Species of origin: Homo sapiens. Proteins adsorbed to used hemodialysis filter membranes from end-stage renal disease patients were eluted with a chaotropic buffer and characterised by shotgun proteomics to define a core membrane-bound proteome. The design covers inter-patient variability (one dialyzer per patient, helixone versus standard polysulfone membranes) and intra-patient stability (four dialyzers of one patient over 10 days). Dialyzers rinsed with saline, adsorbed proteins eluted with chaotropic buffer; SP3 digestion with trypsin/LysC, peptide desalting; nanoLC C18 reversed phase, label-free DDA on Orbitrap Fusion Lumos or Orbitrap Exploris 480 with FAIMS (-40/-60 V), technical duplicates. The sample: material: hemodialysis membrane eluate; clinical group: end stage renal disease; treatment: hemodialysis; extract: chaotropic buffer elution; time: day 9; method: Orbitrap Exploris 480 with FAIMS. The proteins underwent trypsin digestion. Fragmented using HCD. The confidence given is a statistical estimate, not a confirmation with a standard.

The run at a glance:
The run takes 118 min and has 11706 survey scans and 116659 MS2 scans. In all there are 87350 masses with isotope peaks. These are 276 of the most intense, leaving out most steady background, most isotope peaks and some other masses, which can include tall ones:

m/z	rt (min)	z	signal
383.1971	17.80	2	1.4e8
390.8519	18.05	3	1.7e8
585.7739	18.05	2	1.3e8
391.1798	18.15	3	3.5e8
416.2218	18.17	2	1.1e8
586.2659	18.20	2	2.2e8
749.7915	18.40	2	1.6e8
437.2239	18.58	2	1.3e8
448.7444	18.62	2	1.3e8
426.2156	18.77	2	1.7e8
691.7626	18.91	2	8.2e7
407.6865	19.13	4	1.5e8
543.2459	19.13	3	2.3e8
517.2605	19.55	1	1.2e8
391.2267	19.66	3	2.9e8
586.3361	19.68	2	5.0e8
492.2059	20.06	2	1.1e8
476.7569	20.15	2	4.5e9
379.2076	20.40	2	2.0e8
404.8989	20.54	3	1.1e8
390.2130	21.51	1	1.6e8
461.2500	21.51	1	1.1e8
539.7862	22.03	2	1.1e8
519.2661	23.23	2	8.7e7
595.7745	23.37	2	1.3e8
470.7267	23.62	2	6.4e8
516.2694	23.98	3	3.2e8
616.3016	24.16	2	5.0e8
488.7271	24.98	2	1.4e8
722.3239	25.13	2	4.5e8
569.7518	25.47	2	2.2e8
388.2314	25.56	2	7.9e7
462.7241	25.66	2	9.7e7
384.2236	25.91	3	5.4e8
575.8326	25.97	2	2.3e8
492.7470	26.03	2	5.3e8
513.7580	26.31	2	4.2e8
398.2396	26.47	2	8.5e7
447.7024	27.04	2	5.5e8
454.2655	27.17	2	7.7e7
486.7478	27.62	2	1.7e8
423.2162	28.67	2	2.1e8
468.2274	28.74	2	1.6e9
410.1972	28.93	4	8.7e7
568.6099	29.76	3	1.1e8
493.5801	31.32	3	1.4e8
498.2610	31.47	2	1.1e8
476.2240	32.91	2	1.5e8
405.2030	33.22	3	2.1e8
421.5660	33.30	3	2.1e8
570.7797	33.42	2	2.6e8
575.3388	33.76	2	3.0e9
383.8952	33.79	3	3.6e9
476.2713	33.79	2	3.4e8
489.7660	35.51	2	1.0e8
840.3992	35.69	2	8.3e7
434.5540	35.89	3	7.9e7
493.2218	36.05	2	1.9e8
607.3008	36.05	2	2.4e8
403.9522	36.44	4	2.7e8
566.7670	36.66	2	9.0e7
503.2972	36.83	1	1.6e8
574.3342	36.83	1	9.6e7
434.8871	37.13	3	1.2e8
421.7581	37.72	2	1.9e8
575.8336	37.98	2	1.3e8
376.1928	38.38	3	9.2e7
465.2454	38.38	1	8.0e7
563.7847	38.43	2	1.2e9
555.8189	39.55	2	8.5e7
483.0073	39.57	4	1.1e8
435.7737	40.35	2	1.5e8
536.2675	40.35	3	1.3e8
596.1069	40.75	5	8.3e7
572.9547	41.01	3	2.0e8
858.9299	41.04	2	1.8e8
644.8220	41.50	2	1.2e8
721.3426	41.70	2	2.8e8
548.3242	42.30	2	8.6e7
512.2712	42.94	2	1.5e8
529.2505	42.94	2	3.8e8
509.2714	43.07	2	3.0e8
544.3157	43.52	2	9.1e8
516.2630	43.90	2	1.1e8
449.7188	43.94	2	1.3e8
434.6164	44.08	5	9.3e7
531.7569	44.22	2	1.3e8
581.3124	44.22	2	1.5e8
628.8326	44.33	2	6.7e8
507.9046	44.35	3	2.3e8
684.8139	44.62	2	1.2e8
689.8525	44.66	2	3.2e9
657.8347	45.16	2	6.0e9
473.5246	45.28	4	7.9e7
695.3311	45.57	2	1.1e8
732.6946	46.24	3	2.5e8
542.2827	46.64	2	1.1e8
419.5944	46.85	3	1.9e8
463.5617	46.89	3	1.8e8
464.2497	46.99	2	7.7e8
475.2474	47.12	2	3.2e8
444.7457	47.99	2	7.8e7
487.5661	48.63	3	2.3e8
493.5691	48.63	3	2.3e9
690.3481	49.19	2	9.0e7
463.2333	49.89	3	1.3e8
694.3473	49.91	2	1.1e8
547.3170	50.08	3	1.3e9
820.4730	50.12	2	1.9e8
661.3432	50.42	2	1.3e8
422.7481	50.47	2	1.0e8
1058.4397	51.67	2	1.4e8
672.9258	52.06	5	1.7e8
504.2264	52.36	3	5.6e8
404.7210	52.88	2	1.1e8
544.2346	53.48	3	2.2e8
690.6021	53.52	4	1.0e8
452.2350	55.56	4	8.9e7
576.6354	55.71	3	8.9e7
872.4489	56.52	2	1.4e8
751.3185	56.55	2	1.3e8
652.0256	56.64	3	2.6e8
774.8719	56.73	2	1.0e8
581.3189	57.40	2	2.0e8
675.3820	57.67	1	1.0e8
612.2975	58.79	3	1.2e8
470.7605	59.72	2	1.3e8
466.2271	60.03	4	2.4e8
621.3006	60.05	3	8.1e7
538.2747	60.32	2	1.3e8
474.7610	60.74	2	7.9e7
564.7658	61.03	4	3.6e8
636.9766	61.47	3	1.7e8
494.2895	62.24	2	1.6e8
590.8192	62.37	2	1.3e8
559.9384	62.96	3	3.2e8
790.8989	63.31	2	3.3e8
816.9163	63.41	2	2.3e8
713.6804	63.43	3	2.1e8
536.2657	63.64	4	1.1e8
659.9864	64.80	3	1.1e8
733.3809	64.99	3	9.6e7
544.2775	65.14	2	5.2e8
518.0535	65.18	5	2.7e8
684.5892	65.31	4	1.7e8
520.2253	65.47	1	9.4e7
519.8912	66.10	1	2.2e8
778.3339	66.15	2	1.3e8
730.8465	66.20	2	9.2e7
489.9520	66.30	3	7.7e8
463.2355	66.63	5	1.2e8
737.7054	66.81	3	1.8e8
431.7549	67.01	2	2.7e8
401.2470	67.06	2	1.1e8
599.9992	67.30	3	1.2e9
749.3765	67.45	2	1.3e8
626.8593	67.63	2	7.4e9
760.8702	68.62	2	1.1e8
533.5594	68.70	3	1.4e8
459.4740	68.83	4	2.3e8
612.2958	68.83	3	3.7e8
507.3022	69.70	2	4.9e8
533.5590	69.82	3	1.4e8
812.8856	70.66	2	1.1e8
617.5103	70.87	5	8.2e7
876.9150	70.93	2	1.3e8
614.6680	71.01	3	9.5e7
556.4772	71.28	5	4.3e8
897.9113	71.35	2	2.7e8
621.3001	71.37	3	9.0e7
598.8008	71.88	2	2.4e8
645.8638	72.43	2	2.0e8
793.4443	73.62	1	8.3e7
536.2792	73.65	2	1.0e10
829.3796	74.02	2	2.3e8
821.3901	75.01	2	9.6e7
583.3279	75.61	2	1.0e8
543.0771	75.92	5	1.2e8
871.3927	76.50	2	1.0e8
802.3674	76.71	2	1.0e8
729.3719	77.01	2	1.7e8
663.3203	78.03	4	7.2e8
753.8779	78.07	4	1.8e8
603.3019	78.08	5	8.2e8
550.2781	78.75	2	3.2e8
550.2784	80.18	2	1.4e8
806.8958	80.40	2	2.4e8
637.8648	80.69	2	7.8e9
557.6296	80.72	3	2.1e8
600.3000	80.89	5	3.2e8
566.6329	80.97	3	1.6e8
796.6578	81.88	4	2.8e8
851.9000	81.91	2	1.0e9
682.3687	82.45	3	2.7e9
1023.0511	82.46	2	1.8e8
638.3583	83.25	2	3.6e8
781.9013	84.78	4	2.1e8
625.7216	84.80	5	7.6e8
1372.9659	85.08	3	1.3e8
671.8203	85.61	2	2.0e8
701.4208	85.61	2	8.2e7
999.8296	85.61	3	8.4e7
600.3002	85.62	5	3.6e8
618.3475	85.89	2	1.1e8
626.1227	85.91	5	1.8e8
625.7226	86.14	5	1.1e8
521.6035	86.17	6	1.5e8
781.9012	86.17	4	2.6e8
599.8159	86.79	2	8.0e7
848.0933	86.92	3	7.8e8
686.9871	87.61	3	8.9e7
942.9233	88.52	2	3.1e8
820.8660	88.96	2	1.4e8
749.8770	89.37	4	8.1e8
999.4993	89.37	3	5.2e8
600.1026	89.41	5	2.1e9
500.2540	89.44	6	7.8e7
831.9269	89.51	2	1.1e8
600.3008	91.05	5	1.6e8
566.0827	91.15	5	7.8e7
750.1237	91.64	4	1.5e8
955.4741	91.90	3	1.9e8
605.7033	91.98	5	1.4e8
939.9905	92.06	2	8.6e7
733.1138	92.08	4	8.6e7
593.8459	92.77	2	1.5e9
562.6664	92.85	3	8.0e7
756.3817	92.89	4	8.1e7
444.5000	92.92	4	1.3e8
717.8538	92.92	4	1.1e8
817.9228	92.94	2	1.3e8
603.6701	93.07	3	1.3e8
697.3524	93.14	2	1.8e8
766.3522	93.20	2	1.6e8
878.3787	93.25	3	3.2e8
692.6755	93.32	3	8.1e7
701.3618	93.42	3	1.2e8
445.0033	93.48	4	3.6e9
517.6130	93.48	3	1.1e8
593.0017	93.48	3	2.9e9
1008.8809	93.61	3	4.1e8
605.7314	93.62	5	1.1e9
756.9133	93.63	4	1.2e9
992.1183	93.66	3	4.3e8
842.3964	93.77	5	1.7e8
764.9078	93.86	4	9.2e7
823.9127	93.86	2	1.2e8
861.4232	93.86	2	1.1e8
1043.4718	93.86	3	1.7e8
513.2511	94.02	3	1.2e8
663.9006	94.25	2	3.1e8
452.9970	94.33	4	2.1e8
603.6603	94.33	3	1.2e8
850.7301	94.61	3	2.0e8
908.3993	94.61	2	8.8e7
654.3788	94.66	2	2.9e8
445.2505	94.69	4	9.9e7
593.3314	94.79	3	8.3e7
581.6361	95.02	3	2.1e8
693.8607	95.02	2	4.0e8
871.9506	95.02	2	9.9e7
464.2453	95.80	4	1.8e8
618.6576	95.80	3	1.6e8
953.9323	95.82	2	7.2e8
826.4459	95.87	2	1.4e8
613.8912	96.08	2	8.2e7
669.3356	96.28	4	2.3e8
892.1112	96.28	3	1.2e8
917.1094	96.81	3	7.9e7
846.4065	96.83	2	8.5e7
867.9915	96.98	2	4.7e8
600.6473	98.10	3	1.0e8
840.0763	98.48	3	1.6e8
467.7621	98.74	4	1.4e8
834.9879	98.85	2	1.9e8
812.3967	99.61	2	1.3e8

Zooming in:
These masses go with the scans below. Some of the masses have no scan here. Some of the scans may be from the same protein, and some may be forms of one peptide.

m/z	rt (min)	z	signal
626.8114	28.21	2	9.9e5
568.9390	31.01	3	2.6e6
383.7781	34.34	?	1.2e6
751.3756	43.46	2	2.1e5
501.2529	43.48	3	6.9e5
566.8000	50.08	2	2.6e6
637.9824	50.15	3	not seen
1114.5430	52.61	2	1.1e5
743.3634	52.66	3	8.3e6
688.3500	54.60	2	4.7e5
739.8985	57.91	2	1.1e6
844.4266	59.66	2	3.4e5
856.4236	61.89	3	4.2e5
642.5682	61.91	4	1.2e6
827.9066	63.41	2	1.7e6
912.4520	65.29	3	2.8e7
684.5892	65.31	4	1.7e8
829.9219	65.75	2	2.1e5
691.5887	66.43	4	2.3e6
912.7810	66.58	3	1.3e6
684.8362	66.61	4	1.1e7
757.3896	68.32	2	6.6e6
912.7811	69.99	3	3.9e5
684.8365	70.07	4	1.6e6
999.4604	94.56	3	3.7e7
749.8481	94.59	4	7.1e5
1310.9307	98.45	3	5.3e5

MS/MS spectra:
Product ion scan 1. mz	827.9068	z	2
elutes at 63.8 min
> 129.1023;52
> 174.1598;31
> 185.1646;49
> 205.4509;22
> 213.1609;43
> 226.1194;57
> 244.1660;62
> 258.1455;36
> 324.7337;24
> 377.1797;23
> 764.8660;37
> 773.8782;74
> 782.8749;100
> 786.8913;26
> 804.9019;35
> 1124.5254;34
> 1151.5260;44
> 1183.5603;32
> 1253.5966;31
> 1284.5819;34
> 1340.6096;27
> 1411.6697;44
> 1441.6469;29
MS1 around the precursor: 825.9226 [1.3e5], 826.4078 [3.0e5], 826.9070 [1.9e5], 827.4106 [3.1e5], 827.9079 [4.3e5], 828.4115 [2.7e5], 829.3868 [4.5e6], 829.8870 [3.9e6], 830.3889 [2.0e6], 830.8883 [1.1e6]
Candidate: TGVITSPDFPNPYPK + a sodium ion in place of a proton (+21.982 Da) (site open)
ID confidence: tentative
Could also be: none
Source protein: Mannan-binding lectin serine protease 1 (MASP1, P48740), if the peptide is right
Assigned peaks: y2 +PK at 244.1660, y10 at 1183.5603, y11 +T at 1284.5819, b3 +TGV at 258.1455, b11 at 1151.5260, b13 +PY at 1411.6697, y1-18 at 129.1023

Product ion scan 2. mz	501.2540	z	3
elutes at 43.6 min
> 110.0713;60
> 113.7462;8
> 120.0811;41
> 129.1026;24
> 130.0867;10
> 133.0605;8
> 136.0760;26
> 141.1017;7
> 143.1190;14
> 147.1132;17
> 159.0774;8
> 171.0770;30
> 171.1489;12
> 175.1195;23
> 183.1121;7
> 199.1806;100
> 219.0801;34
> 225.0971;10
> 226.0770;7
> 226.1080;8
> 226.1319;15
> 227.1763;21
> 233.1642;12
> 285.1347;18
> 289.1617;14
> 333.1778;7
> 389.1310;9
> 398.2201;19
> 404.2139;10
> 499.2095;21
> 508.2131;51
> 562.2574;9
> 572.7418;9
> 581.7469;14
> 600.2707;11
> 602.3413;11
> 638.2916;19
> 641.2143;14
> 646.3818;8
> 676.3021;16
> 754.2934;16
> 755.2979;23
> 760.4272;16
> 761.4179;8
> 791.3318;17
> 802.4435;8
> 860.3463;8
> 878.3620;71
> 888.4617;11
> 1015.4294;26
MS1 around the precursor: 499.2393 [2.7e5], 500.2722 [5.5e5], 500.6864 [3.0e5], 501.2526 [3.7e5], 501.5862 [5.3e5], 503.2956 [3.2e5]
Candidate: LILFHSDNSGENR
ID confidence: firm
Could also be: none
Source protein: Mannan-binding lectin serine protease 1 (MASP1, P48740)
Assigned peaks: y1 +R at 175.1195, y2 +N at 289.1617, y5 +SGE at 562.2574, y6 +N at 676.3021, y7 +D at 791.3318, y8 +S at 878.3620, y9 +H at 1015.4294, y9(2+) at 508.2131, y10(2+) +F at 581.7469, y11(2+) +L at 638.2916, b2 +LI at 227.1763, y8-18 at 860.3463, y9-18(2+) at 499.2095, y10-18(2+) at 572.7418, a2 at 199.1806, int(HS) at 225.0971, int(FH) at 285.1347, int(LFH) at 398.2201, imm H at 110.0713, imm F at 120.0811

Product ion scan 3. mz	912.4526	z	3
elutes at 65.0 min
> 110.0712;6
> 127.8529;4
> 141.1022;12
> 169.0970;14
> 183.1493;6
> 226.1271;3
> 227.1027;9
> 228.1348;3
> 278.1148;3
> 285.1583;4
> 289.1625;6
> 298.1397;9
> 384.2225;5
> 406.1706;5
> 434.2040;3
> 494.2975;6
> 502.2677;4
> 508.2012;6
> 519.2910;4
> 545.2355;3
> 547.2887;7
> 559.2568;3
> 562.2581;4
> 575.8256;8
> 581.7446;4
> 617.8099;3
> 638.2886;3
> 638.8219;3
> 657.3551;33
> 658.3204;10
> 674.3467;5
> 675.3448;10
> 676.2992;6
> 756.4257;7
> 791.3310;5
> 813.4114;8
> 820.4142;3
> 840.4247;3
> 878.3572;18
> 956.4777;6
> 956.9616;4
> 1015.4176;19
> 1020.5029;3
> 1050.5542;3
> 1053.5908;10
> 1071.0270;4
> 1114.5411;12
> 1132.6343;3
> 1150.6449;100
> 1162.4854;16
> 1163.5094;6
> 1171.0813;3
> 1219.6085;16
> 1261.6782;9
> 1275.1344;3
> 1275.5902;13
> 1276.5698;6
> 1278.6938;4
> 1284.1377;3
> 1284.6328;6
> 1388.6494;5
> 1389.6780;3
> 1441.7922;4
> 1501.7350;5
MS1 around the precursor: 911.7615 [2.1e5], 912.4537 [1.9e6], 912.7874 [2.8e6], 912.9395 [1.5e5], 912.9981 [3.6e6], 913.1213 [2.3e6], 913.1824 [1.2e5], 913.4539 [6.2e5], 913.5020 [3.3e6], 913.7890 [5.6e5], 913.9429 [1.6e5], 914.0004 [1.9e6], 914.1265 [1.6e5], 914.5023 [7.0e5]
Relative to scan 2, this peptide measures about 1233.60 Da heavier. The peaks in common include scan 2's y2, y5, y6, y7, y8, y9, y10(2+) and y11(2+).
Candidate: APEPISTQSHSVLILFHSDNSGENR
ID confidence: firm
Could also be: none
Source protein: Mannan-binding lectin serine protease 1 (MASP1, P48740)
Assigned peaks: y2 +NR at 289.1625, y5 +SGE at 562.2581, y6 +N at 676.2992, y7 +D at 791.3310, y8 +S at 878.3572, y9 +H at 1015.4176, y10 +F at 1162.4854, y10(2+) at 581.7446, y11 +L at 1275.5902, y11(2+) at 638.2886, y12 +I at 1388.6494, y13 +L at 1501.7350, y17(2+) at 956.4777, y18(2+) +Q at 1020.5029, y19(2+) +T at 1071.0270, y20(2+) +S at 1114.5411, y21(2+) +I at 1171.0813, y22(2+) +P at 1219.6085, y22(3+) at 813.4114, y23(2+) +E at 1284.1377, b2 +AP at 169.0970, b3 +E at 298.1397, b12(2+) at 617.8099, b13(2+) +L at 674.3467, y5-17 at 545.2355, y23-18(2+) at 1275.1344, b11-18(2+) at 559.2568, a2 at 141.1022, int(PE) at 227.1027, imm H at 110.0712, y23(2+) M+1 at 1284.6328

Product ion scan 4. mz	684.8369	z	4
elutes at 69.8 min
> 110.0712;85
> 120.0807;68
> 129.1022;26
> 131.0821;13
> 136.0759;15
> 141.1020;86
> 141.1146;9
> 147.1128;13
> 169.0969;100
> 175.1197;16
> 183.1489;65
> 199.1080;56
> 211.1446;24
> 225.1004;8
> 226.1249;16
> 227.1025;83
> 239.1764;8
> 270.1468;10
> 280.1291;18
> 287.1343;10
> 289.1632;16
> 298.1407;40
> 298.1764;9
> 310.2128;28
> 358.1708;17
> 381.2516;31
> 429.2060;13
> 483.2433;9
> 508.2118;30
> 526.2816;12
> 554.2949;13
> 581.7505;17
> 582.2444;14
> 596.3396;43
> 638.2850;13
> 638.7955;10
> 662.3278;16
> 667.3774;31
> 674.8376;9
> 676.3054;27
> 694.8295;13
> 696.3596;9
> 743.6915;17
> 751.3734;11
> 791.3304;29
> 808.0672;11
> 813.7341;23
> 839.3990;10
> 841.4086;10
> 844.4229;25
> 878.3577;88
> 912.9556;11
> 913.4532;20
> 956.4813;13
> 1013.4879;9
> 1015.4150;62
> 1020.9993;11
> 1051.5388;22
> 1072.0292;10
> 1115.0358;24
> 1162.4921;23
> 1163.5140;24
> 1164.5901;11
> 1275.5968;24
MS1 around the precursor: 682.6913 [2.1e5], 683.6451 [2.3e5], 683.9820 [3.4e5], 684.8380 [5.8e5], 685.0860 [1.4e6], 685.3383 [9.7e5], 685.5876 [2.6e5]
Relative to scan 3, the neutral mass is about 0.98 Da heavier. Recurring here: scan 3's y6, y7, y8, y9, y10, y10(2+), y11(2+) and y17(2+). Moved by the same mass, divided by the ion's charge: scan 3's b13(2+) to 674.8376, y18(2+) to 1020.9993, y20(2+) to 1115.0358, y22(3+) to 813.7341.
Candidate: APEPISTQ(+0.98)SHSVLILFHSDNSGENR
ID confidence: good
Could also be: none
Source protein: Mannan-binding lectin serine protease 1 (MASP1, P48740)
Assigned peaks: y1 +R at 175.1197, y2 +N at 289.1632, y6 at 676.3054, y7 +D at 791.3304, y8 +S at 878.3577, y9 +H at 1015.4150, y9(2+) at 508.2118, y10 +F at 1162.4921, y10(2+) at 581.7505, y11(2+) +L at 638.2850, y12(2+) +I at 694.8295, y13(2+) +L at 751.3734, y15(2+) +SV at 844.4229, y16(2+) +H at 912.9556, y17(2+) +S at 956.4813, y18(2+) +Q(+0.98) at 1020.9993, y20(2+) +ST at 1115.0358, y20(3+) at 743.6915, y22(3+) +PI at 813.7341, b2 +AP at 169.0969, b3 +E at 298.1407, b7 at 696.3596, b13(2+) at 674.8376, y23-18(2+) at 1275.5968, b3-18 at 280.1291, a2 at 141.1020, a3 at 270.1468, int(PI-28) at 183.1489, int(PE-28) at 199.1080, int(PI) at 211.1446, int(SH) at 225.1004, int(PE) at 227.1025, int(PIS) at 298.1764, imm H at 110.0712, imm F at 120.0807, y16(2+) M+1 at 913.4532

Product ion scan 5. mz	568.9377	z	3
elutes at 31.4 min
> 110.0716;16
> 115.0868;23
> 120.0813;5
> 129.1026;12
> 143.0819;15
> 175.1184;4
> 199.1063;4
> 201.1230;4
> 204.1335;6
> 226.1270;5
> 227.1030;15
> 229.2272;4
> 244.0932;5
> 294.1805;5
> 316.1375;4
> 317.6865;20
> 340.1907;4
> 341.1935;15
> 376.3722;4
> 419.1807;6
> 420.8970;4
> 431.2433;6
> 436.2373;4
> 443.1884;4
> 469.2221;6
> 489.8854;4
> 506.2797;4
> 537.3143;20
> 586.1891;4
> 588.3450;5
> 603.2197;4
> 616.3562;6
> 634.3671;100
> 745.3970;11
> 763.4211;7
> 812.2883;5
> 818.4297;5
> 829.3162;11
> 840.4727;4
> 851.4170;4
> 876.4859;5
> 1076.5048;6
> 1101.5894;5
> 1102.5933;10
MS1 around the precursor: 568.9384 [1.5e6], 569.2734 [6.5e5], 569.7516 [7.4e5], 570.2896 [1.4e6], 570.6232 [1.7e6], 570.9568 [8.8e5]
Candidate: AAGNEC(+57.02)PELQ(+0.98)PPVHGK
ID confidence: firm
Could also be: none
Source protein: Mannan-binding lectin serine protease 1 (MASP1, P48740)
Assigned peaks: y2 +GK at 204.1335, y3 +H at 341.1935, y5 +PV at 537.3143, y6 +P at 634.3671, y6(2+) at 317.6865, y8 +LQ(+0.98) at 876.4859, y10 +PE at 1102.5933, b2 +AA at 143.0819, b5 +GNE at 443.1884, b6 +C(+57.02) at 603.2197, b8 +PE at 829.3162, y1-18 at 129.1026, b6-17 at 586.1891, b8-17 at 812.2883, a2 at 115.0868, int(PE-28) at 199.1063, int(PE) at 227.1030, int(NE) at 244.0932, int(PPV) at 294.1805, int(PPVH) at 431.2433, imm H at 110.0716

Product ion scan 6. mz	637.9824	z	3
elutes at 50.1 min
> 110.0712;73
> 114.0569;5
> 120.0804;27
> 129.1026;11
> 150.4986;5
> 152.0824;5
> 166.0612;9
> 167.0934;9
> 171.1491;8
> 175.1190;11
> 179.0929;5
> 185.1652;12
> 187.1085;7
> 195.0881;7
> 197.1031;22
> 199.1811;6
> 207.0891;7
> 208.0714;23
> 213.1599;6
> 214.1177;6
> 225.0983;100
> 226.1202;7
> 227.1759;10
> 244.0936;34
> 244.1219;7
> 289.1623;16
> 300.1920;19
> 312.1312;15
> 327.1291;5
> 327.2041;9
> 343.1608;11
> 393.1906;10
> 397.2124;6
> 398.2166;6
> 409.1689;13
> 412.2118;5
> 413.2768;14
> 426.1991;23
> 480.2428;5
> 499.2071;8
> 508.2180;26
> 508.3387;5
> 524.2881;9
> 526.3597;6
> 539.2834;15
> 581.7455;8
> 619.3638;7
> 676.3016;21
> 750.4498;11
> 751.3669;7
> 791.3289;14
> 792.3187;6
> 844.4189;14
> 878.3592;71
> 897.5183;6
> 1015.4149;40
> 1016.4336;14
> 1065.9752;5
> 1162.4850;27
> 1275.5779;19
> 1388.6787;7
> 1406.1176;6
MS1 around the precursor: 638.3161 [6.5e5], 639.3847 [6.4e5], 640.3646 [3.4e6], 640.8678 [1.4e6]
Compared with scan 2, this peptide measures about 410.19 Da heavier. Shared peaks include that scan's y1, y2, y6, y7, y8, y9, y9(2+) and y10(2+).
Candidate: SHSVLILFHSDNSGENR
ID confidence: firm
Could also be: none
Source protein: Mannan-binding lectin serine protease 1 (MASP1, P48740)
Assigned peaks: y1 +R at 175.1190, y2 +N at 289.1623, y6 at 676.3016, y7 +D at 791.3289, y8 +S at 878.3592, y9 +H at 1015.4149, y9(2+) at 508.2180, y10 +F at 1162.4850, y10(2+) at 581.7455, y11 +L at 1275.5779, y13(2+) +LI at 751.3669, y15(2+) +SV at 844.4189, b2 +SH at 225.0983, b3 +S at 312.1312, b5 +VL at 524.2881, b7 +IL at 750.4498, b8 +F at 897.5183, y9-18(2+) at 499.2071, b2-18 at 207.0891, b4-18 at 393.1906, b6-18 at 619.3638, a2 at 197.1031, int(VL-28) at 185.1652, int(SV) at 187.1085, int(LI-28) at 199.1811, int(VL) at 213.1599, int(LI) at 227.1759, int(EN) at 244.0936, int(SVL) at 300.1920, int(LFH) at 398.2166, int(SVLI) at 413.2768, imm H at 110.0712, imm F at 120.0804

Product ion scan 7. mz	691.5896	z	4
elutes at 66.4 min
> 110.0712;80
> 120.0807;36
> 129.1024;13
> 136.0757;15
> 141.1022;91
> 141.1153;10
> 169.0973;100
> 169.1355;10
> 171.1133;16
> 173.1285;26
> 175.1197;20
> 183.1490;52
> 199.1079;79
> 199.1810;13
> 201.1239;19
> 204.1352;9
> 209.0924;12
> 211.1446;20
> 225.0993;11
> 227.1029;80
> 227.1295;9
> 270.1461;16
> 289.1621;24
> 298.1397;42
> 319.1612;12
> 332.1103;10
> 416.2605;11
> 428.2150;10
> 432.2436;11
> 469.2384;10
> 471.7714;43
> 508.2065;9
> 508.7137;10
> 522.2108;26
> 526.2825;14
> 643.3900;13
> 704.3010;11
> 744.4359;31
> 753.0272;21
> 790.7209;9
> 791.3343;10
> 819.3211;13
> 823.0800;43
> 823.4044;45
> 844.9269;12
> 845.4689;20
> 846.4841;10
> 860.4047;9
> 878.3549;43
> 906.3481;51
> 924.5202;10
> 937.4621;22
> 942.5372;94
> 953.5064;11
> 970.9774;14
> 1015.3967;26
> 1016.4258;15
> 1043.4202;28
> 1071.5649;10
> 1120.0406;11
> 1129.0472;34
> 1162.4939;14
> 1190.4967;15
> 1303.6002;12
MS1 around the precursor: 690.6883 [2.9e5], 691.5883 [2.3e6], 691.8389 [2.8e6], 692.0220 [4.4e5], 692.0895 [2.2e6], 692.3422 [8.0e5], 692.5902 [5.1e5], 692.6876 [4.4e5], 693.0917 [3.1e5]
Candidate: APEPISTQSHSVLILFHSDNS(+27.99)GENR
ID confidence: speculative
Could also be: none
Source protein: Mannan-binding lectin serine protease 1 (MASP1, P48740), if the peptide is right
Assigned peaks: y1 +R at 175.1197, y2 +N at 289.1621, y6 at 704.3010, y7 +D at 819.3211, y8 +S at 906.3481, y9 +H at 1043.4202, y9(2+) at 522.2108, y10 +F at 1190.4967, b2 +AP at 169.0973, b3 +E at 298.1397, y20-17(2+) at 1120.0406, a2 at 141.1022, a3 at 270.1461, imm H at 110.0712, imm F at 120.0807

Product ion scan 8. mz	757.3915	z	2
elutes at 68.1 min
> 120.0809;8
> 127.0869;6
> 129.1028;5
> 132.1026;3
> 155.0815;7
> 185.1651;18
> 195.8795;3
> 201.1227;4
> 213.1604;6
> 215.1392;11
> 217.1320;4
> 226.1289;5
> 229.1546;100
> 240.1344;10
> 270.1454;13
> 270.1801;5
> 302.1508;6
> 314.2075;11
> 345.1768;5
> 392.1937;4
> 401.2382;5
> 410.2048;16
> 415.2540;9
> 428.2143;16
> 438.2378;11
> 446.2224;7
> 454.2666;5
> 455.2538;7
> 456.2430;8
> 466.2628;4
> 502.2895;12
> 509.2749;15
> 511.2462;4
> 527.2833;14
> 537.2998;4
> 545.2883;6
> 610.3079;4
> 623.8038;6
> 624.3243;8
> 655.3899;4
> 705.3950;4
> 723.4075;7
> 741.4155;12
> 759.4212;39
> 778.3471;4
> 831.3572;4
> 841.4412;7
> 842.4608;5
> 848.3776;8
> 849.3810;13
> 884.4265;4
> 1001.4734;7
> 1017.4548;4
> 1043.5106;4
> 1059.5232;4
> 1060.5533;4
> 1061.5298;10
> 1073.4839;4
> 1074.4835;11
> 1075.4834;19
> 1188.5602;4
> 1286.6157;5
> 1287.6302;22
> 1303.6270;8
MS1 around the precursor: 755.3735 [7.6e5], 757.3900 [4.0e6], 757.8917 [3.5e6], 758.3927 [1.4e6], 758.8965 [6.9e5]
Candidate: VLGPFC(+57.02)GEKAPEPI
ID confidence: tentative
Could also be: none
Source protein: Mannan-binding lectin serine protease 1 (MASP1, P48740), if the peptide is right
Assigned peaks: y1 +I at 132.1026, y2 +P at 229.1546, y4 +PE at 455.2538, b2 +VL at 213.1604, b3 +G at 270.1801, b10 at 1059.5232, a2 at 185.1651, int(GPF) at 302.1508, imm F at 120.0809

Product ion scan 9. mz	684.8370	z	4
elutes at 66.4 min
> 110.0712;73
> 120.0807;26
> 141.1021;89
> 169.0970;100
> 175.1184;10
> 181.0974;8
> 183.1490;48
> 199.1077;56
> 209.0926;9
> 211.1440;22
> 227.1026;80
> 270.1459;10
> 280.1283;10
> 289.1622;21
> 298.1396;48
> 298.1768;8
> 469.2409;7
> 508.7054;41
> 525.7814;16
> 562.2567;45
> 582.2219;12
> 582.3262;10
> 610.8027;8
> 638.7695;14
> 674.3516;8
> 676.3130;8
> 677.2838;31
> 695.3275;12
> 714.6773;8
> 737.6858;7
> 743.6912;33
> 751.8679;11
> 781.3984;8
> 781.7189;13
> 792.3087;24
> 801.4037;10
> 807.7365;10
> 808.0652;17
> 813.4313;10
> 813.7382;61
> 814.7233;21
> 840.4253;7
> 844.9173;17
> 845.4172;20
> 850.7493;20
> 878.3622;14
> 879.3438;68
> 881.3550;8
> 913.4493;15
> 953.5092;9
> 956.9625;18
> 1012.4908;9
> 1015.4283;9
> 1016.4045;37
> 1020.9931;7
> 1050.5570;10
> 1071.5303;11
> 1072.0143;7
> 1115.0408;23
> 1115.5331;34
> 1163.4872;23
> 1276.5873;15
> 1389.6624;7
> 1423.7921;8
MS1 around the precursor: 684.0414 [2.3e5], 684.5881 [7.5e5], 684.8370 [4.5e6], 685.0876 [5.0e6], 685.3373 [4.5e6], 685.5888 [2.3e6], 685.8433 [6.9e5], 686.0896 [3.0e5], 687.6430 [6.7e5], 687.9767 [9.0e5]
Same precursor as scan 4, but 3 min earlier. A modification may sit on another residue here, which would move the fragments between the two sites. Recurring here: scan 4's b2, b3, y1, y2, y18(2+), y20(2+), y20(3+) and y22(3+).
Candidate: APEPISTQSHSVLILFHSDN(+0.98)SGENR
ID confidence: firm
Could also be: none
Source protein: Mannan-binding lectin serine protease 1 (MASP1, P48740)
Assigned peaks: y1 +R at 175.1184, y2 +N at 289.1622, y5 +SGE at 562.2567, y6 +N(+0.98) at 677.2838, y7 +D at 792.3087, y8 +S at 879.3438, y9 +H at 1016.4045, y9(2+) at 508.7054, y10 +F at 1163.4872, y11(2+) +L at 638.7695, y12 +I at 1389.6624, y12(2+) at 695.3275, y13(2+) +L at 751.8679, y14(2+) +V at 801.4037, y15(2+) +S at 844.9173, y16(2+) +H at 913.4493, y17(2+) +S at 956.9625, y18(2+) +Q at 1020.9931, y19(2+) +T at 1071.5303, y19(3+) at 714.6773, y20(2+) +S at 1115.0408, y20(3+) at 743.6912, y21(3+) +I at 781.3984, y22(3+) +P at 813.7382, b2 +AP at 169.0970, b3 +E at 298.1396, b13(2+) at 674.3516, y18-17(2+) at 1012.4908, b3-18 at 280.1283, a2 at 141.1021, a3 at 270.1459, int(PI-28) at 183.1490, int(PE-28) at 199.1077, int(PE-18) at 209.0926, int(PI) at 211.1440, int(PE) at 227.1026, int(PIS) at 298.1768, imm H at 110.0712, imm F at 120.0807, y15(2+) M+1 at 845.4172, y20(2+) M+1 at 1115.5331

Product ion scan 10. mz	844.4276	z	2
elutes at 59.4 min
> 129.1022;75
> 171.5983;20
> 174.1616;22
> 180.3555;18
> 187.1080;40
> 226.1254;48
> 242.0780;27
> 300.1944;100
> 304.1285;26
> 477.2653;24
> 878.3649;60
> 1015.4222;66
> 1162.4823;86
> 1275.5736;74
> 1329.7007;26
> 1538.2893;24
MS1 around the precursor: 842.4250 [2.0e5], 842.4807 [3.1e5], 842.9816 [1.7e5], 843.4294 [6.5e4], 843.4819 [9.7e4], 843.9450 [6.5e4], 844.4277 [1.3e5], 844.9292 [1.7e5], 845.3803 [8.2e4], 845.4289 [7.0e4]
Relative to scan 6, this peptide measures about 224.08 Da lighter. The peaks in common include that scan's y8, y9, y10 and y11.
Candidate: SVLILFHSDNSGENR
ID confidence: good
Could also be: none
Source protein: Mannan-binding lectin serine protease 1 (MASP1, P48740)
Assigned peaks: y8 at 878.3649, y9 +H at 1015.4222, y10 +F at 1162.4823, y11 +L at 1275.5736, b2 +SV at 187.1080, b3 +L at 300.1944

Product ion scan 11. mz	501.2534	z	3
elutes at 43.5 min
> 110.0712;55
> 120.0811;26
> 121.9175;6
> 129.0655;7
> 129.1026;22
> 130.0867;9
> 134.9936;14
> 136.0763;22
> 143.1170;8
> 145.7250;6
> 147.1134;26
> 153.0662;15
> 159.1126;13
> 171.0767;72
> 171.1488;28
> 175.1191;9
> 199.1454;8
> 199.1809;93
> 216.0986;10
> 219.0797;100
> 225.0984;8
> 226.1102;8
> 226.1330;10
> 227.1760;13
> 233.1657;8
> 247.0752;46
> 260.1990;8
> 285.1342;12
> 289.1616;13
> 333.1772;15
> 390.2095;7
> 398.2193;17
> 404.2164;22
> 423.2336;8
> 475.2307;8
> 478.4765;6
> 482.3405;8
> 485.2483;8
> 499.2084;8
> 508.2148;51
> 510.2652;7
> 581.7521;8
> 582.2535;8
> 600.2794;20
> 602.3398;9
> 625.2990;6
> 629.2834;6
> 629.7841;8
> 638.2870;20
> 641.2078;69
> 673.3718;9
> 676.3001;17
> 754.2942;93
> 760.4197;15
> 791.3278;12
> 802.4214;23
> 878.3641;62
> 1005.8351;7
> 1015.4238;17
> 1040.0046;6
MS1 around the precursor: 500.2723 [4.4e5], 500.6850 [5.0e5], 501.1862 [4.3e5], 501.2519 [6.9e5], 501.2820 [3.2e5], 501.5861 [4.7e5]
Same precursor as scan 2 and at about the same time. Recurring here: scan 2's y2, y6, y7, y8, y9, y9(2+), y10(2+) and y11(2+).
Candidate: LILFHSDNSGENR
ID confidence: firm
Could also be: none
Source protein: Mannan-binding lectin serine protease 1 (MASP1, P48740)
Assigned peaks: y1 +R at 175.1191, y2 +N at 289.1616, y4 +GE at 475.2307, y6 +NS at 676.3001, y7 +D at 791.3278, y8 +S at 878.3641, y9 +H at 1015.4238, y9(2+) at 508.2148, y10(2+) +F at 581.7521, y11(2+) +L at 638.2870, b2 +LI at 227.1760, y9-18(2+) at 499.2084, y11-18(2+) at 629.2834, y11-17(2+) at 629.7841, a2 at 199.1809, int(LFH) at 398.2193, int(LFHS) at 485.2483, imm H at 110.0712, imm F at 120.0811, y10(2+) M+1 at 582.2535

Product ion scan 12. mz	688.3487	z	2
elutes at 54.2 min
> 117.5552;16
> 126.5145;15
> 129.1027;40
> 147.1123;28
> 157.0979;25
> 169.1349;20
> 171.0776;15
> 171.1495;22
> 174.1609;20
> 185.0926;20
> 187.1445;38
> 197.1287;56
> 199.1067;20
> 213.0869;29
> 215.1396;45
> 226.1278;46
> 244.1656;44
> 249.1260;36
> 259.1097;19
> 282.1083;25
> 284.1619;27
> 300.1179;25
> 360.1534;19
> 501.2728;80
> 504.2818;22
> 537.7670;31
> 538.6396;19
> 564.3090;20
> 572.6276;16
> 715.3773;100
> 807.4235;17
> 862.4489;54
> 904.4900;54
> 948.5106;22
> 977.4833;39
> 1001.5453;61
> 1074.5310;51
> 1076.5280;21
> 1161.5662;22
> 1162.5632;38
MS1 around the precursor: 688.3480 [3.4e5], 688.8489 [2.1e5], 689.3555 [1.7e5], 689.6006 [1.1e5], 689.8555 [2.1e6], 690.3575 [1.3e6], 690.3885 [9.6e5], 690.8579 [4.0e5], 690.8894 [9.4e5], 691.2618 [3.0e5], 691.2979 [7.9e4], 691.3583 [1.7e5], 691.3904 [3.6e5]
Candidate: ITSPDFPNPYPK
ID confidence: firm
Could also be: none
Source protein: Mannan-binding lectin serine protease 1 (MASP1, P48740)
Assigned peaks: y1 +K at 147.1123, y2 +P at 244.1656, y4 +PY at 504.2818, y6 +PN at 715.3773, y7 +F at 862.4489, y8 +D at 977.4833, y9 +P at 1074.5310, y9(2+) at 537.7670, y10 +S at 1161.5662, b2 +IT at 215.1396, y1-18 at 129.1027, b2-18 at 197.1287, b3-18 at 284.1619, a2 at 187.1445, int(SP-28) at 157.0979, int(SP) at 185.0926, int(PD) at 213.0869, int(SPD-18) at 282.1083, int(SPD) at 300.1179, int(PDF) at 360.1534

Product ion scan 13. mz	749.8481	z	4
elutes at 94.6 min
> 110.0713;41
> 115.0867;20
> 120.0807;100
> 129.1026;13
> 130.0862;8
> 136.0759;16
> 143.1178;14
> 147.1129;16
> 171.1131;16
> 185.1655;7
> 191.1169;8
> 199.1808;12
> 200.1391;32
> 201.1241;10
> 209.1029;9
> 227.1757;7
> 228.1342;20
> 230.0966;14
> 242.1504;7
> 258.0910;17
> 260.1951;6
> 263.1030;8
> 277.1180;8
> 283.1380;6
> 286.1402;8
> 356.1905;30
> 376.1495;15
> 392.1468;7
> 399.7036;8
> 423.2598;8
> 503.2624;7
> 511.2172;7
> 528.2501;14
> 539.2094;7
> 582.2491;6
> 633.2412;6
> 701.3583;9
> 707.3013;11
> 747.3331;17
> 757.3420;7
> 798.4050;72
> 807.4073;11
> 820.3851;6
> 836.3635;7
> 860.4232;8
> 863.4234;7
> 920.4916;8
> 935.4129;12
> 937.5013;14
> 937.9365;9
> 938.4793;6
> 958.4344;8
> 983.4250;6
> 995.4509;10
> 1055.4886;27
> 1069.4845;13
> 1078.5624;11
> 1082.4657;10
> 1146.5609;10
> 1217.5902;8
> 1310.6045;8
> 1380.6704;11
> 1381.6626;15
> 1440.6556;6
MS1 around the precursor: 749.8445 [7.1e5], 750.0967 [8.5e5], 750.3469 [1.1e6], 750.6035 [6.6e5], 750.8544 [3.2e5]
Candidate: NLQFEDIFDIEDHPEVPC(+57.02)PYDYIK
ID confidence: firm
Could also be: none
Source protein: Mannan-binding lectin serine protease 1 (MASP1, P48740)
Assigned peaks: y1 +K at 147.1129, y2 +I at 260.1951, y3 +Y at 423.2598, y5 +YD at 701.3583, y6 +P at 798.4050, y6(2+) at 399.7036, y7 +C(+57.02) at 958.4344, y8 +P at 1055.4886, y8(2+) at 528.2501, y11 +PEV at 1380.6704, y15(2+) at 937.9365, y16(2+) +D at 995.4509, b2 +NL at 228.1342, b3 +Q at 356.1905, b4 +F at 503.2624, b6 +ED at 747.3331, b7 +I at 860.4232, y1-18 at 129.1026, y1-17 at 130.0862, b10-18 at 1217.5902, a2 at 200.1391, int(PC(+57.02)-28) at 230.0966, int(LQ) at 242.1504, int(PC(+57.02)) at 258.0910, int(FD) at 263.1030, int(FE) at 277.1180, int(PYD) at 376.1495, int(FED) at 392.1468, imm H at 110.0713, imm F at 120.0807, imm Y at 136.0759, y11 M+1 at 1381.6626

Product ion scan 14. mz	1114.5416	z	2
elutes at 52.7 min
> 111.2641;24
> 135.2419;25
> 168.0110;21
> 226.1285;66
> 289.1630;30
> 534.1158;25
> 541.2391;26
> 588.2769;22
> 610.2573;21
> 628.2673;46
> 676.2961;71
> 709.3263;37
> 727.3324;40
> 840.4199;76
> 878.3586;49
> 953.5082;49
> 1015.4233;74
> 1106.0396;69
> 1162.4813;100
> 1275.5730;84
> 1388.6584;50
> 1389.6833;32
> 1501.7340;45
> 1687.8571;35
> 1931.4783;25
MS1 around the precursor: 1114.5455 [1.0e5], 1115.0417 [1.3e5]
Compared with scan 6, the neutral mass is about 316.14 Da heavier. The peaks in common include that scan's y2, y6, y8, y9, y10 and y11. Shifted by that mass: scan 6's b2 to 541.2391 (b5 here), b3 to 628.2673 (b6 here), b5 to 840.4199 (b8 here).
Candidate: STQSHSVLILFHSDNSGENR
ID confidence: firm
Could also be: none
Source protein: Mannan-binding lectin serine protease 1 (MASP1, P48740)
Assigned peaks: y2 +NR at 289.1630, y6 at 676.2961, y8 +SD at 878.3586, y9 +H at 1015.4233, y10 +F at 1162.4813, y11 +L at 1275.5730, y12 +I at 1388.6584, y13 +L at 1501.7340, y15 +SV at 1687.8571, b5 at 541.2391, b6 +S at 628.2673, b7 +V at 727.3324, b8 +L at 840.4199, b9 +I at 953.5082, b6-18 at 610.2573, b7-18 at 709.3263, precursor-17(2+) at 1106.0396

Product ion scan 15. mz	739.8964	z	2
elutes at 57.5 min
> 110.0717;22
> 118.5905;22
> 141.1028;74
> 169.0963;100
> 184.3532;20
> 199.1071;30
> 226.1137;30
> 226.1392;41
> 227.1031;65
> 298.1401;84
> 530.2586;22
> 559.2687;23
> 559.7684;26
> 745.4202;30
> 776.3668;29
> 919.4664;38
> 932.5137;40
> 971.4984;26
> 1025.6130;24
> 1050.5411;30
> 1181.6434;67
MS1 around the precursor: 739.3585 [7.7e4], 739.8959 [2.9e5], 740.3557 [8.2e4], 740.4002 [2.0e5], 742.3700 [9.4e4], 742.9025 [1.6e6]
Candidate: APEPISTQSHSVLI
ID confidence: tentative
Could also be: none
Source protein: Mannan-binding lectin serine protease 1 (MASP1, P48740), if the peptide is right
Assigned peaks: y9 at 971.4984, y11 +PI at 1181.6434, b2 +AP at 169.0963, b3 +E at 298.1401, b11-18(2+) at 559.2687, b11-17(2+) at 559.7684, a2 at 141.1028, int(PE-28) at 199.1071, int(PE) at 227.1031, imm H at 110.0717

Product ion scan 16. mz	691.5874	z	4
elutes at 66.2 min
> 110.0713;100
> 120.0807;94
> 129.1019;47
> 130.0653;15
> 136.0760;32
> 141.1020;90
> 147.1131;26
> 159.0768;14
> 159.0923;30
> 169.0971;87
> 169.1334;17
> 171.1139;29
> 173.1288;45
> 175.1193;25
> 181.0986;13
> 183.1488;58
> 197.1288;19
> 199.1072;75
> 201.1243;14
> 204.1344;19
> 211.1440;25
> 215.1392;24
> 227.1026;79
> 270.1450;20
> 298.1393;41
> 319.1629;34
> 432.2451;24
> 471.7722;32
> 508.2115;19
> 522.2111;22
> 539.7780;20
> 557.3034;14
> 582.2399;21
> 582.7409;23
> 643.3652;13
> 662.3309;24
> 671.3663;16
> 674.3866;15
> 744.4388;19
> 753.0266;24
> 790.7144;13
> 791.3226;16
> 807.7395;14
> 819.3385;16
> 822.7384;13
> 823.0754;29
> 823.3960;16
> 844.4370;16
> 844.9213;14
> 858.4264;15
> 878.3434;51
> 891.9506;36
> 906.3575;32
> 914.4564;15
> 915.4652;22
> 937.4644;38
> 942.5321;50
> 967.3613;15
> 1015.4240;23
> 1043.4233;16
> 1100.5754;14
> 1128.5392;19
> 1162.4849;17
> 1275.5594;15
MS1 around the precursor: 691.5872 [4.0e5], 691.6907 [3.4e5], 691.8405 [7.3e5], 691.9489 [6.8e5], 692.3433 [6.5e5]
Candidate: APEPISTQSHS(+27.99)VLILFHSDNSGENR
ID confidence: speculative
Could also be: APEPISTQS(+27.99)HSVLILFHSDNSGENR (speculative); APEPIS(+27.99)TQSHSVLILFHSDNSGENR (speculative)
These differ only in where the modification sits.
Source protein: Mannan-binding lectin serine protease 1 (MASP1, P48740), if the peptide is right
Assigned peaks (top candidate): y1 +R at 175.1193, y7 at 791.3226, y8 +S at 878.3434, y9 +H at 1015.4240, y9(2+) at 508.2115, y10 +F at 1162.4849, y11 +L at 1275.5594, y15(2+) at 858.4264, y20(2+) at 1128.5392, y22(3+) +PI at 822.7384, b2 +AP at 169.0971, b3 +E at 298.1393, a2 at 141.1020, a3 at 270.1450, imm H at 110.0713, imm F at 120.0807, y22(3+) M+1 at 823.0754

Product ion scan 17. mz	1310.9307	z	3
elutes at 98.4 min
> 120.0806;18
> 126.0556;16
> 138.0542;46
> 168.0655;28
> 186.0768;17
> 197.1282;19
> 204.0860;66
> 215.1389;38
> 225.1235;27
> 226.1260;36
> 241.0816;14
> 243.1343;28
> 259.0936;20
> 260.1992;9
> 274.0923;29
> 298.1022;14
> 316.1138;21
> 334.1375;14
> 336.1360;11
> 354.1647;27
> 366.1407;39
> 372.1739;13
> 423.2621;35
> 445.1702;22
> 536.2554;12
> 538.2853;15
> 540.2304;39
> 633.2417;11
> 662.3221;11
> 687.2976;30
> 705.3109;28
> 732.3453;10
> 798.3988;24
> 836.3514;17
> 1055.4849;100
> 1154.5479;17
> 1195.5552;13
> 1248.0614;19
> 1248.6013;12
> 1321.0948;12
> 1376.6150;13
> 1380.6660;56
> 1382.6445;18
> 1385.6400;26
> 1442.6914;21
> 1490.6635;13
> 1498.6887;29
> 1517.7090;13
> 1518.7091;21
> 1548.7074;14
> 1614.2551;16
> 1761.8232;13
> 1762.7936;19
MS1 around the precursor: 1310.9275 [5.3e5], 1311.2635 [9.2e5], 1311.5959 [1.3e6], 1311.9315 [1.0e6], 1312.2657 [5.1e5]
Compared with scan 13, this peptide measures about 934.41 Da heavier. Recurring here: that scan's y2, y3, y6, y8 and y11.
Candidate: ELEEGFMVNLQFEDIFDIEDHPEVPC(+57.02)PYDYIK
ID confidence: good
Could also be: none
Source protein: Mannan-binding lectin serine protease 1 (MASP1, P48740)
Assigned peaks: y2 +IK at 260.1992, y3 +Y at 423.2621, y4 +D at 538.2853, y6 +PY at 798.3988, y8 +PC(+57.02) at 1055.4849, y9 +V at 1154.5479, y11 +PE at 1380.6660, y12 +H at 1517.7090, y21(2+) at 1321.0948, y24(2+) +NLQ at 1498.6887, b2 +EL at 243.1343, b3 +E at 372.1739, b6 +EGF at 705.3109, b7 +M at 836.3514, y22-17(2+) at 1376.6150, b2-18 at 225.1235, b3-18 at 354.1647, b5-18 at 540.2304, b6-18 at 687.2976, b13-18 at 1548.7074, a2 at 215.1389, int(VP) at 197.1282, int(EE-18) at 241.0816, int(EE) at 259.0936, int(EEG-18) at 298.1022, int(EEG) at 316.1138, int(EGF) at 334.1375, int(GFM) at 336.1360, imm F at 120.0806, y12 M+1 at 1518.7091

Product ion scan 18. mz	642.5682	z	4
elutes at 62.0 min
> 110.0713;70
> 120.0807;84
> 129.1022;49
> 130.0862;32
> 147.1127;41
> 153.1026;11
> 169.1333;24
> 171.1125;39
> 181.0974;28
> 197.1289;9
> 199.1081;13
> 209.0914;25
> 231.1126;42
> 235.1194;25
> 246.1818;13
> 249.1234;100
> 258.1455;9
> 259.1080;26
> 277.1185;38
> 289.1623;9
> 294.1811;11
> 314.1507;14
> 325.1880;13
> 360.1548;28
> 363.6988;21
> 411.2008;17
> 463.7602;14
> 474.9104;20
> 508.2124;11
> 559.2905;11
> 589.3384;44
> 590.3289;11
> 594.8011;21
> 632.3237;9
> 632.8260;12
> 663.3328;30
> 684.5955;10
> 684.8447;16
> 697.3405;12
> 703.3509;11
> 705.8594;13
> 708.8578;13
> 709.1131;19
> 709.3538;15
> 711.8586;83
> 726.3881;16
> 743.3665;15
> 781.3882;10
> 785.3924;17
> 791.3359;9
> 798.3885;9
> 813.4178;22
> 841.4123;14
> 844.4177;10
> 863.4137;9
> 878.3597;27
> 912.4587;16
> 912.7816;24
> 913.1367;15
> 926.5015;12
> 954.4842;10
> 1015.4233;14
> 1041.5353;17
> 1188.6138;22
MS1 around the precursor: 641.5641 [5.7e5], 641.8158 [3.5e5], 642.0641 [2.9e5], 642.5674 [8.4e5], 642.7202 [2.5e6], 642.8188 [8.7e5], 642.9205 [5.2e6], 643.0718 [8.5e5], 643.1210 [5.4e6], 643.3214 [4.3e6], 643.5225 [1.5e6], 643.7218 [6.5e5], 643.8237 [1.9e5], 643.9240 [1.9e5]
Compared with scan 3, the neutral mass is about 168.09 Da lighter. The peaks in common include scan 3's y2, y7, y8, y9 and y22(3+).
Candidate: EPISTQSHSVLILFHSDNSGENR
ID confidence: good
Could also be: none
Source protein: Mannan-binding lectin serine protease 1 (MASP1, P48740)
Assigned peaks: y2 +NR at 289.1623, y7 at 791.3359, y8 +S at 878.3597, y9 +H at 1015.4233, y9(2+) at 508.2124, y15(2+) at 844.4177, y22(3+) at 813.4178, b7 at 743.3665, b22(3+) at 798.3885, b2-18 at 209.0914, a2 at 199.1081, int(SHSV) at 411.2008, imm H at 110.0713, imm F at 120.0807

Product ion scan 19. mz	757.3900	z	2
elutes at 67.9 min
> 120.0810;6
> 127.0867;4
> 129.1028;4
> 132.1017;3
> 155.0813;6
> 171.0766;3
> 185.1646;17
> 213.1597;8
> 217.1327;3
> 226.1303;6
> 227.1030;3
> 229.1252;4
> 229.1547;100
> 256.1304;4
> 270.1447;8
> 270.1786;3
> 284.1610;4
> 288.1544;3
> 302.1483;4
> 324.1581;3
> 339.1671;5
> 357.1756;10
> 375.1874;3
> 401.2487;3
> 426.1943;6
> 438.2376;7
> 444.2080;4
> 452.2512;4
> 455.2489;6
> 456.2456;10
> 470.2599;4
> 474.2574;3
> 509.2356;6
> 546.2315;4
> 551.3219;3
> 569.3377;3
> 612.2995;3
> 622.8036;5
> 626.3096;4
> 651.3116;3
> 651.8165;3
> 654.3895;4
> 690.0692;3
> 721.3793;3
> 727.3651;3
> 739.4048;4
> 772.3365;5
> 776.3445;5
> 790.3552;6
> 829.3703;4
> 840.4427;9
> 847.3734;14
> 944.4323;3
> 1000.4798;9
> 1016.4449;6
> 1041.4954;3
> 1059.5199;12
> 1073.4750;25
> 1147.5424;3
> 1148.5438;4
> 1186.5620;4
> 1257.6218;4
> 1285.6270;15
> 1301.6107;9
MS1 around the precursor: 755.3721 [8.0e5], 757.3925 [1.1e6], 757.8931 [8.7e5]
Candidate: VLGPFC(+57.02)GEKAPEPI
ID confidence: firm
Could also be: none
Source protein: Mannan-binding lectin serine protease 1 (MASP1, P48740)
Assigned peaks: y1 +I at 132.1017, y2 +P at 229.1547, y4 +PE at 455.2489, y6 +KA at 654.3895, y8 +GE at 840.4427, y9 +C(+57.02) at 1000.4798, y10 +F at 1147.5424, y11(2+) +P at 622.8036, y12 +G at 1301.6107, y12(2+) at 651.3116, b2 +VL at 213.1597, b3 +G at 270.1786, b10 at 1059.5199, b12 +PE at 1285.6270, a2 at 185.1646, a12 at 1257.6218, int(GP-28) at 127.0867, int(GP) at 155.0813, int(PE) at 227.1030, int(GPF) at 302.1483, imm F at 120.0810, y12(2+) M+1 at 651.8165, y10 M+1 at 1148.5438

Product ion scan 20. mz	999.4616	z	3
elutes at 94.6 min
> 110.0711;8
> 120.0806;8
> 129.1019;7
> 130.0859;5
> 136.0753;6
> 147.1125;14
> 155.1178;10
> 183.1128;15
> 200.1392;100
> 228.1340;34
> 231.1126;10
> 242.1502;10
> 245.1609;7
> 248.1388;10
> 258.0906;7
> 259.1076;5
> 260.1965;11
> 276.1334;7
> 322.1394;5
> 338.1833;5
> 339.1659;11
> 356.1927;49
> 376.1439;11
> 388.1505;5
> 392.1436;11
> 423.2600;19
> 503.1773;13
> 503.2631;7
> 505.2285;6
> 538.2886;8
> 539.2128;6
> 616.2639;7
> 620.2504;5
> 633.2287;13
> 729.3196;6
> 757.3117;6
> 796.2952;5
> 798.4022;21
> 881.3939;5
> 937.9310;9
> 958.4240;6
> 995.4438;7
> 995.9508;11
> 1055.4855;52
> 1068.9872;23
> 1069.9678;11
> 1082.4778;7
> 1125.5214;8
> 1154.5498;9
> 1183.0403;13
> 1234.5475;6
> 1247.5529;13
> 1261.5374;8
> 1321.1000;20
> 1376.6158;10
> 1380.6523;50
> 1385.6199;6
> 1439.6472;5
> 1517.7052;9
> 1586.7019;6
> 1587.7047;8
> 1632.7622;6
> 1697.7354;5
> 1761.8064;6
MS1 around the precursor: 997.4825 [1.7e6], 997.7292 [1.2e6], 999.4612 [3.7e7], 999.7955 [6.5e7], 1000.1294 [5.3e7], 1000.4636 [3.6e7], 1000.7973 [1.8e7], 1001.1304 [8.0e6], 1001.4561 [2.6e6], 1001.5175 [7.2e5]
The same neutral mass as scan 13, in a different charge state and at about the same time. Recurring here: scan 13's y2, y3, y6, y7, y8, y11, y15(2+) and y16(2+).
Candidate: NLQFEDIFDIEDHPEVPC(+57.02)PYDYIK
ID confidence: firm
Could also be: none
Source protein: Mannan-binding lectin serine protease 1 (MASP1, P48740)
Assigned peaks: y1 +K at 147.1125, y2 +I at 260.1965, y3 +Y at 423.2600, y4 +D at 538.2886, y6 +PY at 798.4022, y7 +C(+57.02) at 958.4240, y8 +P at 1055.4855, y9 +V at 1154.5498, y11 +PE at 1380.6523, y12 +H at 1517.7052, y13 +D at 1632.7622, y14 +E at 1761.8064, y14(2+) at 881.3939, y15(2+) +I at 937.9310, y16(2+) +D at 995.4438, y17(2+) +F at 1068.9872, y18(2+) +I at 1125.5214, y19(2+) +D at 1183.0403, y20(2+) +E at 1247.5529, y21(2+) +F at 1321.1000, b2 +NL at 228.1340, b3 +Q at 356.1927, b4 +F at 503.2631, y1-18 at 129.1019, y1-17 at 130.0859, y22-17(2+) at 1376.6158, b3-18 at 338.1833, b3-17 at 339.1659, b6-18 at 729.3196, a2 at 200.1392, int(LQ) at 242.1502, int(QF-28) at 248.1388, int(PC(+57.02)) at 258.0906, int(QF) at 276.1334, int(FED) at 392.1436, int(FEDI) at 505.2285, int(PYDY) at 539.2128, int(PC(+57.02)PYD) at 633.2287, int(PC(+57.02)PYDY) at 796.2952, imm H at 110.0711, imm F at 120.0806, imm Y at 136.0753, y16(2+) M+1 at 995.9508

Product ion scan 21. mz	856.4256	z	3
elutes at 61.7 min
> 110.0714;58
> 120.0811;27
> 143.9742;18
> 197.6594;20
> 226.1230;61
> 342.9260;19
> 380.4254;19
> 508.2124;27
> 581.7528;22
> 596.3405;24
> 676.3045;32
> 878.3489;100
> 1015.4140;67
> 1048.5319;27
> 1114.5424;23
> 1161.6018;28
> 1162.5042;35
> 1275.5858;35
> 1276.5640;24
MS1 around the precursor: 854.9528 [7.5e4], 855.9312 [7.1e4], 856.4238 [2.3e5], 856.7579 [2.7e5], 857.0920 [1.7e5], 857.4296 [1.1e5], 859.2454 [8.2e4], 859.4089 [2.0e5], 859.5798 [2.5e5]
The same neutral mass as scan 18, at another charge and at about the same time. Recurring here: scan 18's y8, y9 and y9(2+).
Candidate: EPISTQSHSVLILFHSDNSGENR
ID confidence: good
Could also be: none
Source protein: Mannan-binding lectin serine protease 1 (MASP1, P48740)
Assigned peaks: y6 at 676.3045, y8 +SD at 878.3489, y9 +H at 1015.4140, y9(2+) at 508.2124, y10 +F at 1162.5042, y10(2+) at 581.7528, y11 +L at 1275.5858, y20(2+) at 1114.5424, b11-18 at 1161.6018, imm H at 110.0714, imm F at 120.0811

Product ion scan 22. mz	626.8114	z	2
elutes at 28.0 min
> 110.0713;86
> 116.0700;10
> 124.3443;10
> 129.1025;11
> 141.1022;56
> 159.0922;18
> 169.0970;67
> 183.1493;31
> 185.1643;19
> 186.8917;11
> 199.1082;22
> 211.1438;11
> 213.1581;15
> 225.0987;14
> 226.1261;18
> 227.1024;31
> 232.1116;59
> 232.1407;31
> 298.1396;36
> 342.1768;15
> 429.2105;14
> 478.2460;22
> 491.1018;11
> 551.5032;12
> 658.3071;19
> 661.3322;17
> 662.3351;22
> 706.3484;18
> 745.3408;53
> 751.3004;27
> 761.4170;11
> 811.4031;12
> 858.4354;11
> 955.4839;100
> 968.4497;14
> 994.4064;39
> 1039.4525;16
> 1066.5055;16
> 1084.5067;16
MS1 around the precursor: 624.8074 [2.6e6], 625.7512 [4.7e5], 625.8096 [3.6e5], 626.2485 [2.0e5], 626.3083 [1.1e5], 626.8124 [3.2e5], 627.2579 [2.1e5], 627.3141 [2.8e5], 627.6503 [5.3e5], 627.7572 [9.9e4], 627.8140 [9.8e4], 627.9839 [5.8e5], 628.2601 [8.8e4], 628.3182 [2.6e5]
Relative to scan 3, this peptide measures about 1482.73 Da lighter. Recurring here: scan 3's b2 and b3. Shifted by that mass, divided by the ion's charge: that scan's y22(2+) to 478.2460 (y9(2+) here).
Candidate: APEPISTQSHSV
ID confidence: firm
Could also be: none
Source protein: Mannan-binding lectin serine protease 1 (MASP1, P48740)
Assigned peaks: y3 +HSV at 342.1768, y4 +S at 429.2105, y6 +TQ at 658.3071, y7 +S at 745.3408, y8 +I at 858.4354, y9 +P at 955.4839, y9(2+) at 478.2460, b2 +AP at 169.0970, b3 +E at 298.1396, y10-18 at 1066.5055, a2 at 141.1022, int(PI-28) at 183.1493, int(PE-28) at 199.1082, int(PI) at 211.1438, int(SH) at 225.0987, int(PE) at 227.1024, imm H at 110.0713

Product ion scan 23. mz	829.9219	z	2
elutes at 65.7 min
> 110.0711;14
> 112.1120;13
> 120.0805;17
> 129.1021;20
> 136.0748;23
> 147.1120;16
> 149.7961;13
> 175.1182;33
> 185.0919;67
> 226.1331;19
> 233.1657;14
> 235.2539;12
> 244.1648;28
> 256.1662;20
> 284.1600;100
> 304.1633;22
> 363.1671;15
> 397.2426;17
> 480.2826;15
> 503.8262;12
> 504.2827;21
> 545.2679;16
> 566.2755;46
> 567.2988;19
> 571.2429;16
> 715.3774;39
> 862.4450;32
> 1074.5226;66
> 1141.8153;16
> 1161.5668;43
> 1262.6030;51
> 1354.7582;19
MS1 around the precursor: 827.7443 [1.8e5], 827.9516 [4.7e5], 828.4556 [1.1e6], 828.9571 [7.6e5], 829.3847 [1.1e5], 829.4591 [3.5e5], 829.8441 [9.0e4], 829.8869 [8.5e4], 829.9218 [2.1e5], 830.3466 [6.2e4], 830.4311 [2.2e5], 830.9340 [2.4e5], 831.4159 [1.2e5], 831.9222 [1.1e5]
Against scan 12, this peptide measures about 283.15 Da heavier. The peaks in common include scan 12's y1, y2, y4, y6, y7, y9 and y10.
Candidate: (+26.02)-TGVITSPDFPNPYPK
ID confidence: fair
Could also be: none
Source protein: Mannan-binding lectin serine protease 1 (MASP1, P48740), if the peptide is right
Assigned peaks: y1 +K at 147.1120, y2 +P at 244.1648, y4 +PY at 504.2827, y6 +PN at 715.3774, y7 +F at 862.4450, y9 +PD at 1074.5226, y10 +S at 1161.5668, y11 +T at 1262.6030, b2 +(+26.02)-TG at 185.0919, b3 +V at 284.1600, b4 +I at 397.2426, y1-18 at 129.1021, b5-18 at 480.2826, a3 at 256.1662, imm F at 120.0805, imm Y at 136.0748

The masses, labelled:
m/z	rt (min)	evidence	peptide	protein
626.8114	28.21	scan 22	APEPISTQSHSV	MASP1
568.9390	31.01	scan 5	AAGNEC(+57.02)PELQ(+0.98)PPVHGK	MASP1
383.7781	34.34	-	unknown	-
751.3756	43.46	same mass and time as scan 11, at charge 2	LILFHSDNSGENR	MASP1
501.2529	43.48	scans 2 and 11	LILFHSDNSGENR	MASP1
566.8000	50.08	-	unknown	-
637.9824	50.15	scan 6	SHSVLILFHSDNSGENR	MASP1
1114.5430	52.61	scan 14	STQSHSVLILFHSDNSGENR	MASP1
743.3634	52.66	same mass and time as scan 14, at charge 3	STQSHSVLILFHSDNSGENR	MASP1
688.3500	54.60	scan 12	ITSPDFPNPYPK	MASP1
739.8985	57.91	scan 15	APEPISTQSHSVLI (only a guess)	MASP1, if the peptide is right
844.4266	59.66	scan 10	SVLILFHSDNSGENR	MASP1
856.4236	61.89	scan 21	EPISTQSHSVLILFHSDNSGENR	MASP1
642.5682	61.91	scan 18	EPISTQSHSVLILFHSDNSGENR	MASP1
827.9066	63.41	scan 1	TGVITSPDFPNPYPK and a sodium ion in place of a proton (+21.982 Da), position not fixed by the fragments (only a guess)	MASP1, if the peptide is right
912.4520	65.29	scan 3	APEPISTQSHSVLILFHSDNSGENR	MASP1
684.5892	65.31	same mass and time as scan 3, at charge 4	APEPISTQSHSVLILFHSDNSGENR	MASP1
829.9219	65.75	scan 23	(+26.02)-TGVITSPDFPNPYPK (uncertain)	MASP1, if the peptide is right
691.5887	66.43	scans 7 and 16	APEPISTQSHSVLILFHSDNS(+27.99)GENR (only a guess)	MASP1, if the peptide is right
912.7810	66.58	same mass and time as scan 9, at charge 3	APEPISTQSHSVLILFHSDN(+0.98)SGENR	MASP1
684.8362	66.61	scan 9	APEPISTQSHSVLILFHSDN(+0.98)SGENR	MASP1
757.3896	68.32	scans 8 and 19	VLGPFC(+57.02)GEKAPEPI	MASP1
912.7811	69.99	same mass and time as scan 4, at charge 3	APEPISTQ(+0.98)SHSVLILFHSDNSGENR	MASP1
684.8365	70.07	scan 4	APEPISTQ(+0.98)SHSVLILFHSDNSGENR	MASP1
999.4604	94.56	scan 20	NLQFEDIFDIEDHPEVPC(+57.02)PYDYIK	MASP1
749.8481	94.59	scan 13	NLQFEDIFDIEDHPEVPC(+57.02)PYDYIK	MASP1
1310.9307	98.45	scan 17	ELEEGFMVNLQFEDIFDIEDHPEVPC(+57.02)PYDYIK	MASP1

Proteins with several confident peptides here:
- Scans 2, 3, 4, 5, 6, 9, 10, 11, 12, 13, 14, 17, 18, 19, 20, 21 and 22: 12 peptides of Mannan-binding lectin serine protease 1 (MASP1, P48740). These scans cover residues 197-208, 217-248, 255-288 and 296-311 of its 699 residues. Scans 1, 7, 8, 15, 16 and 23 may belong here too.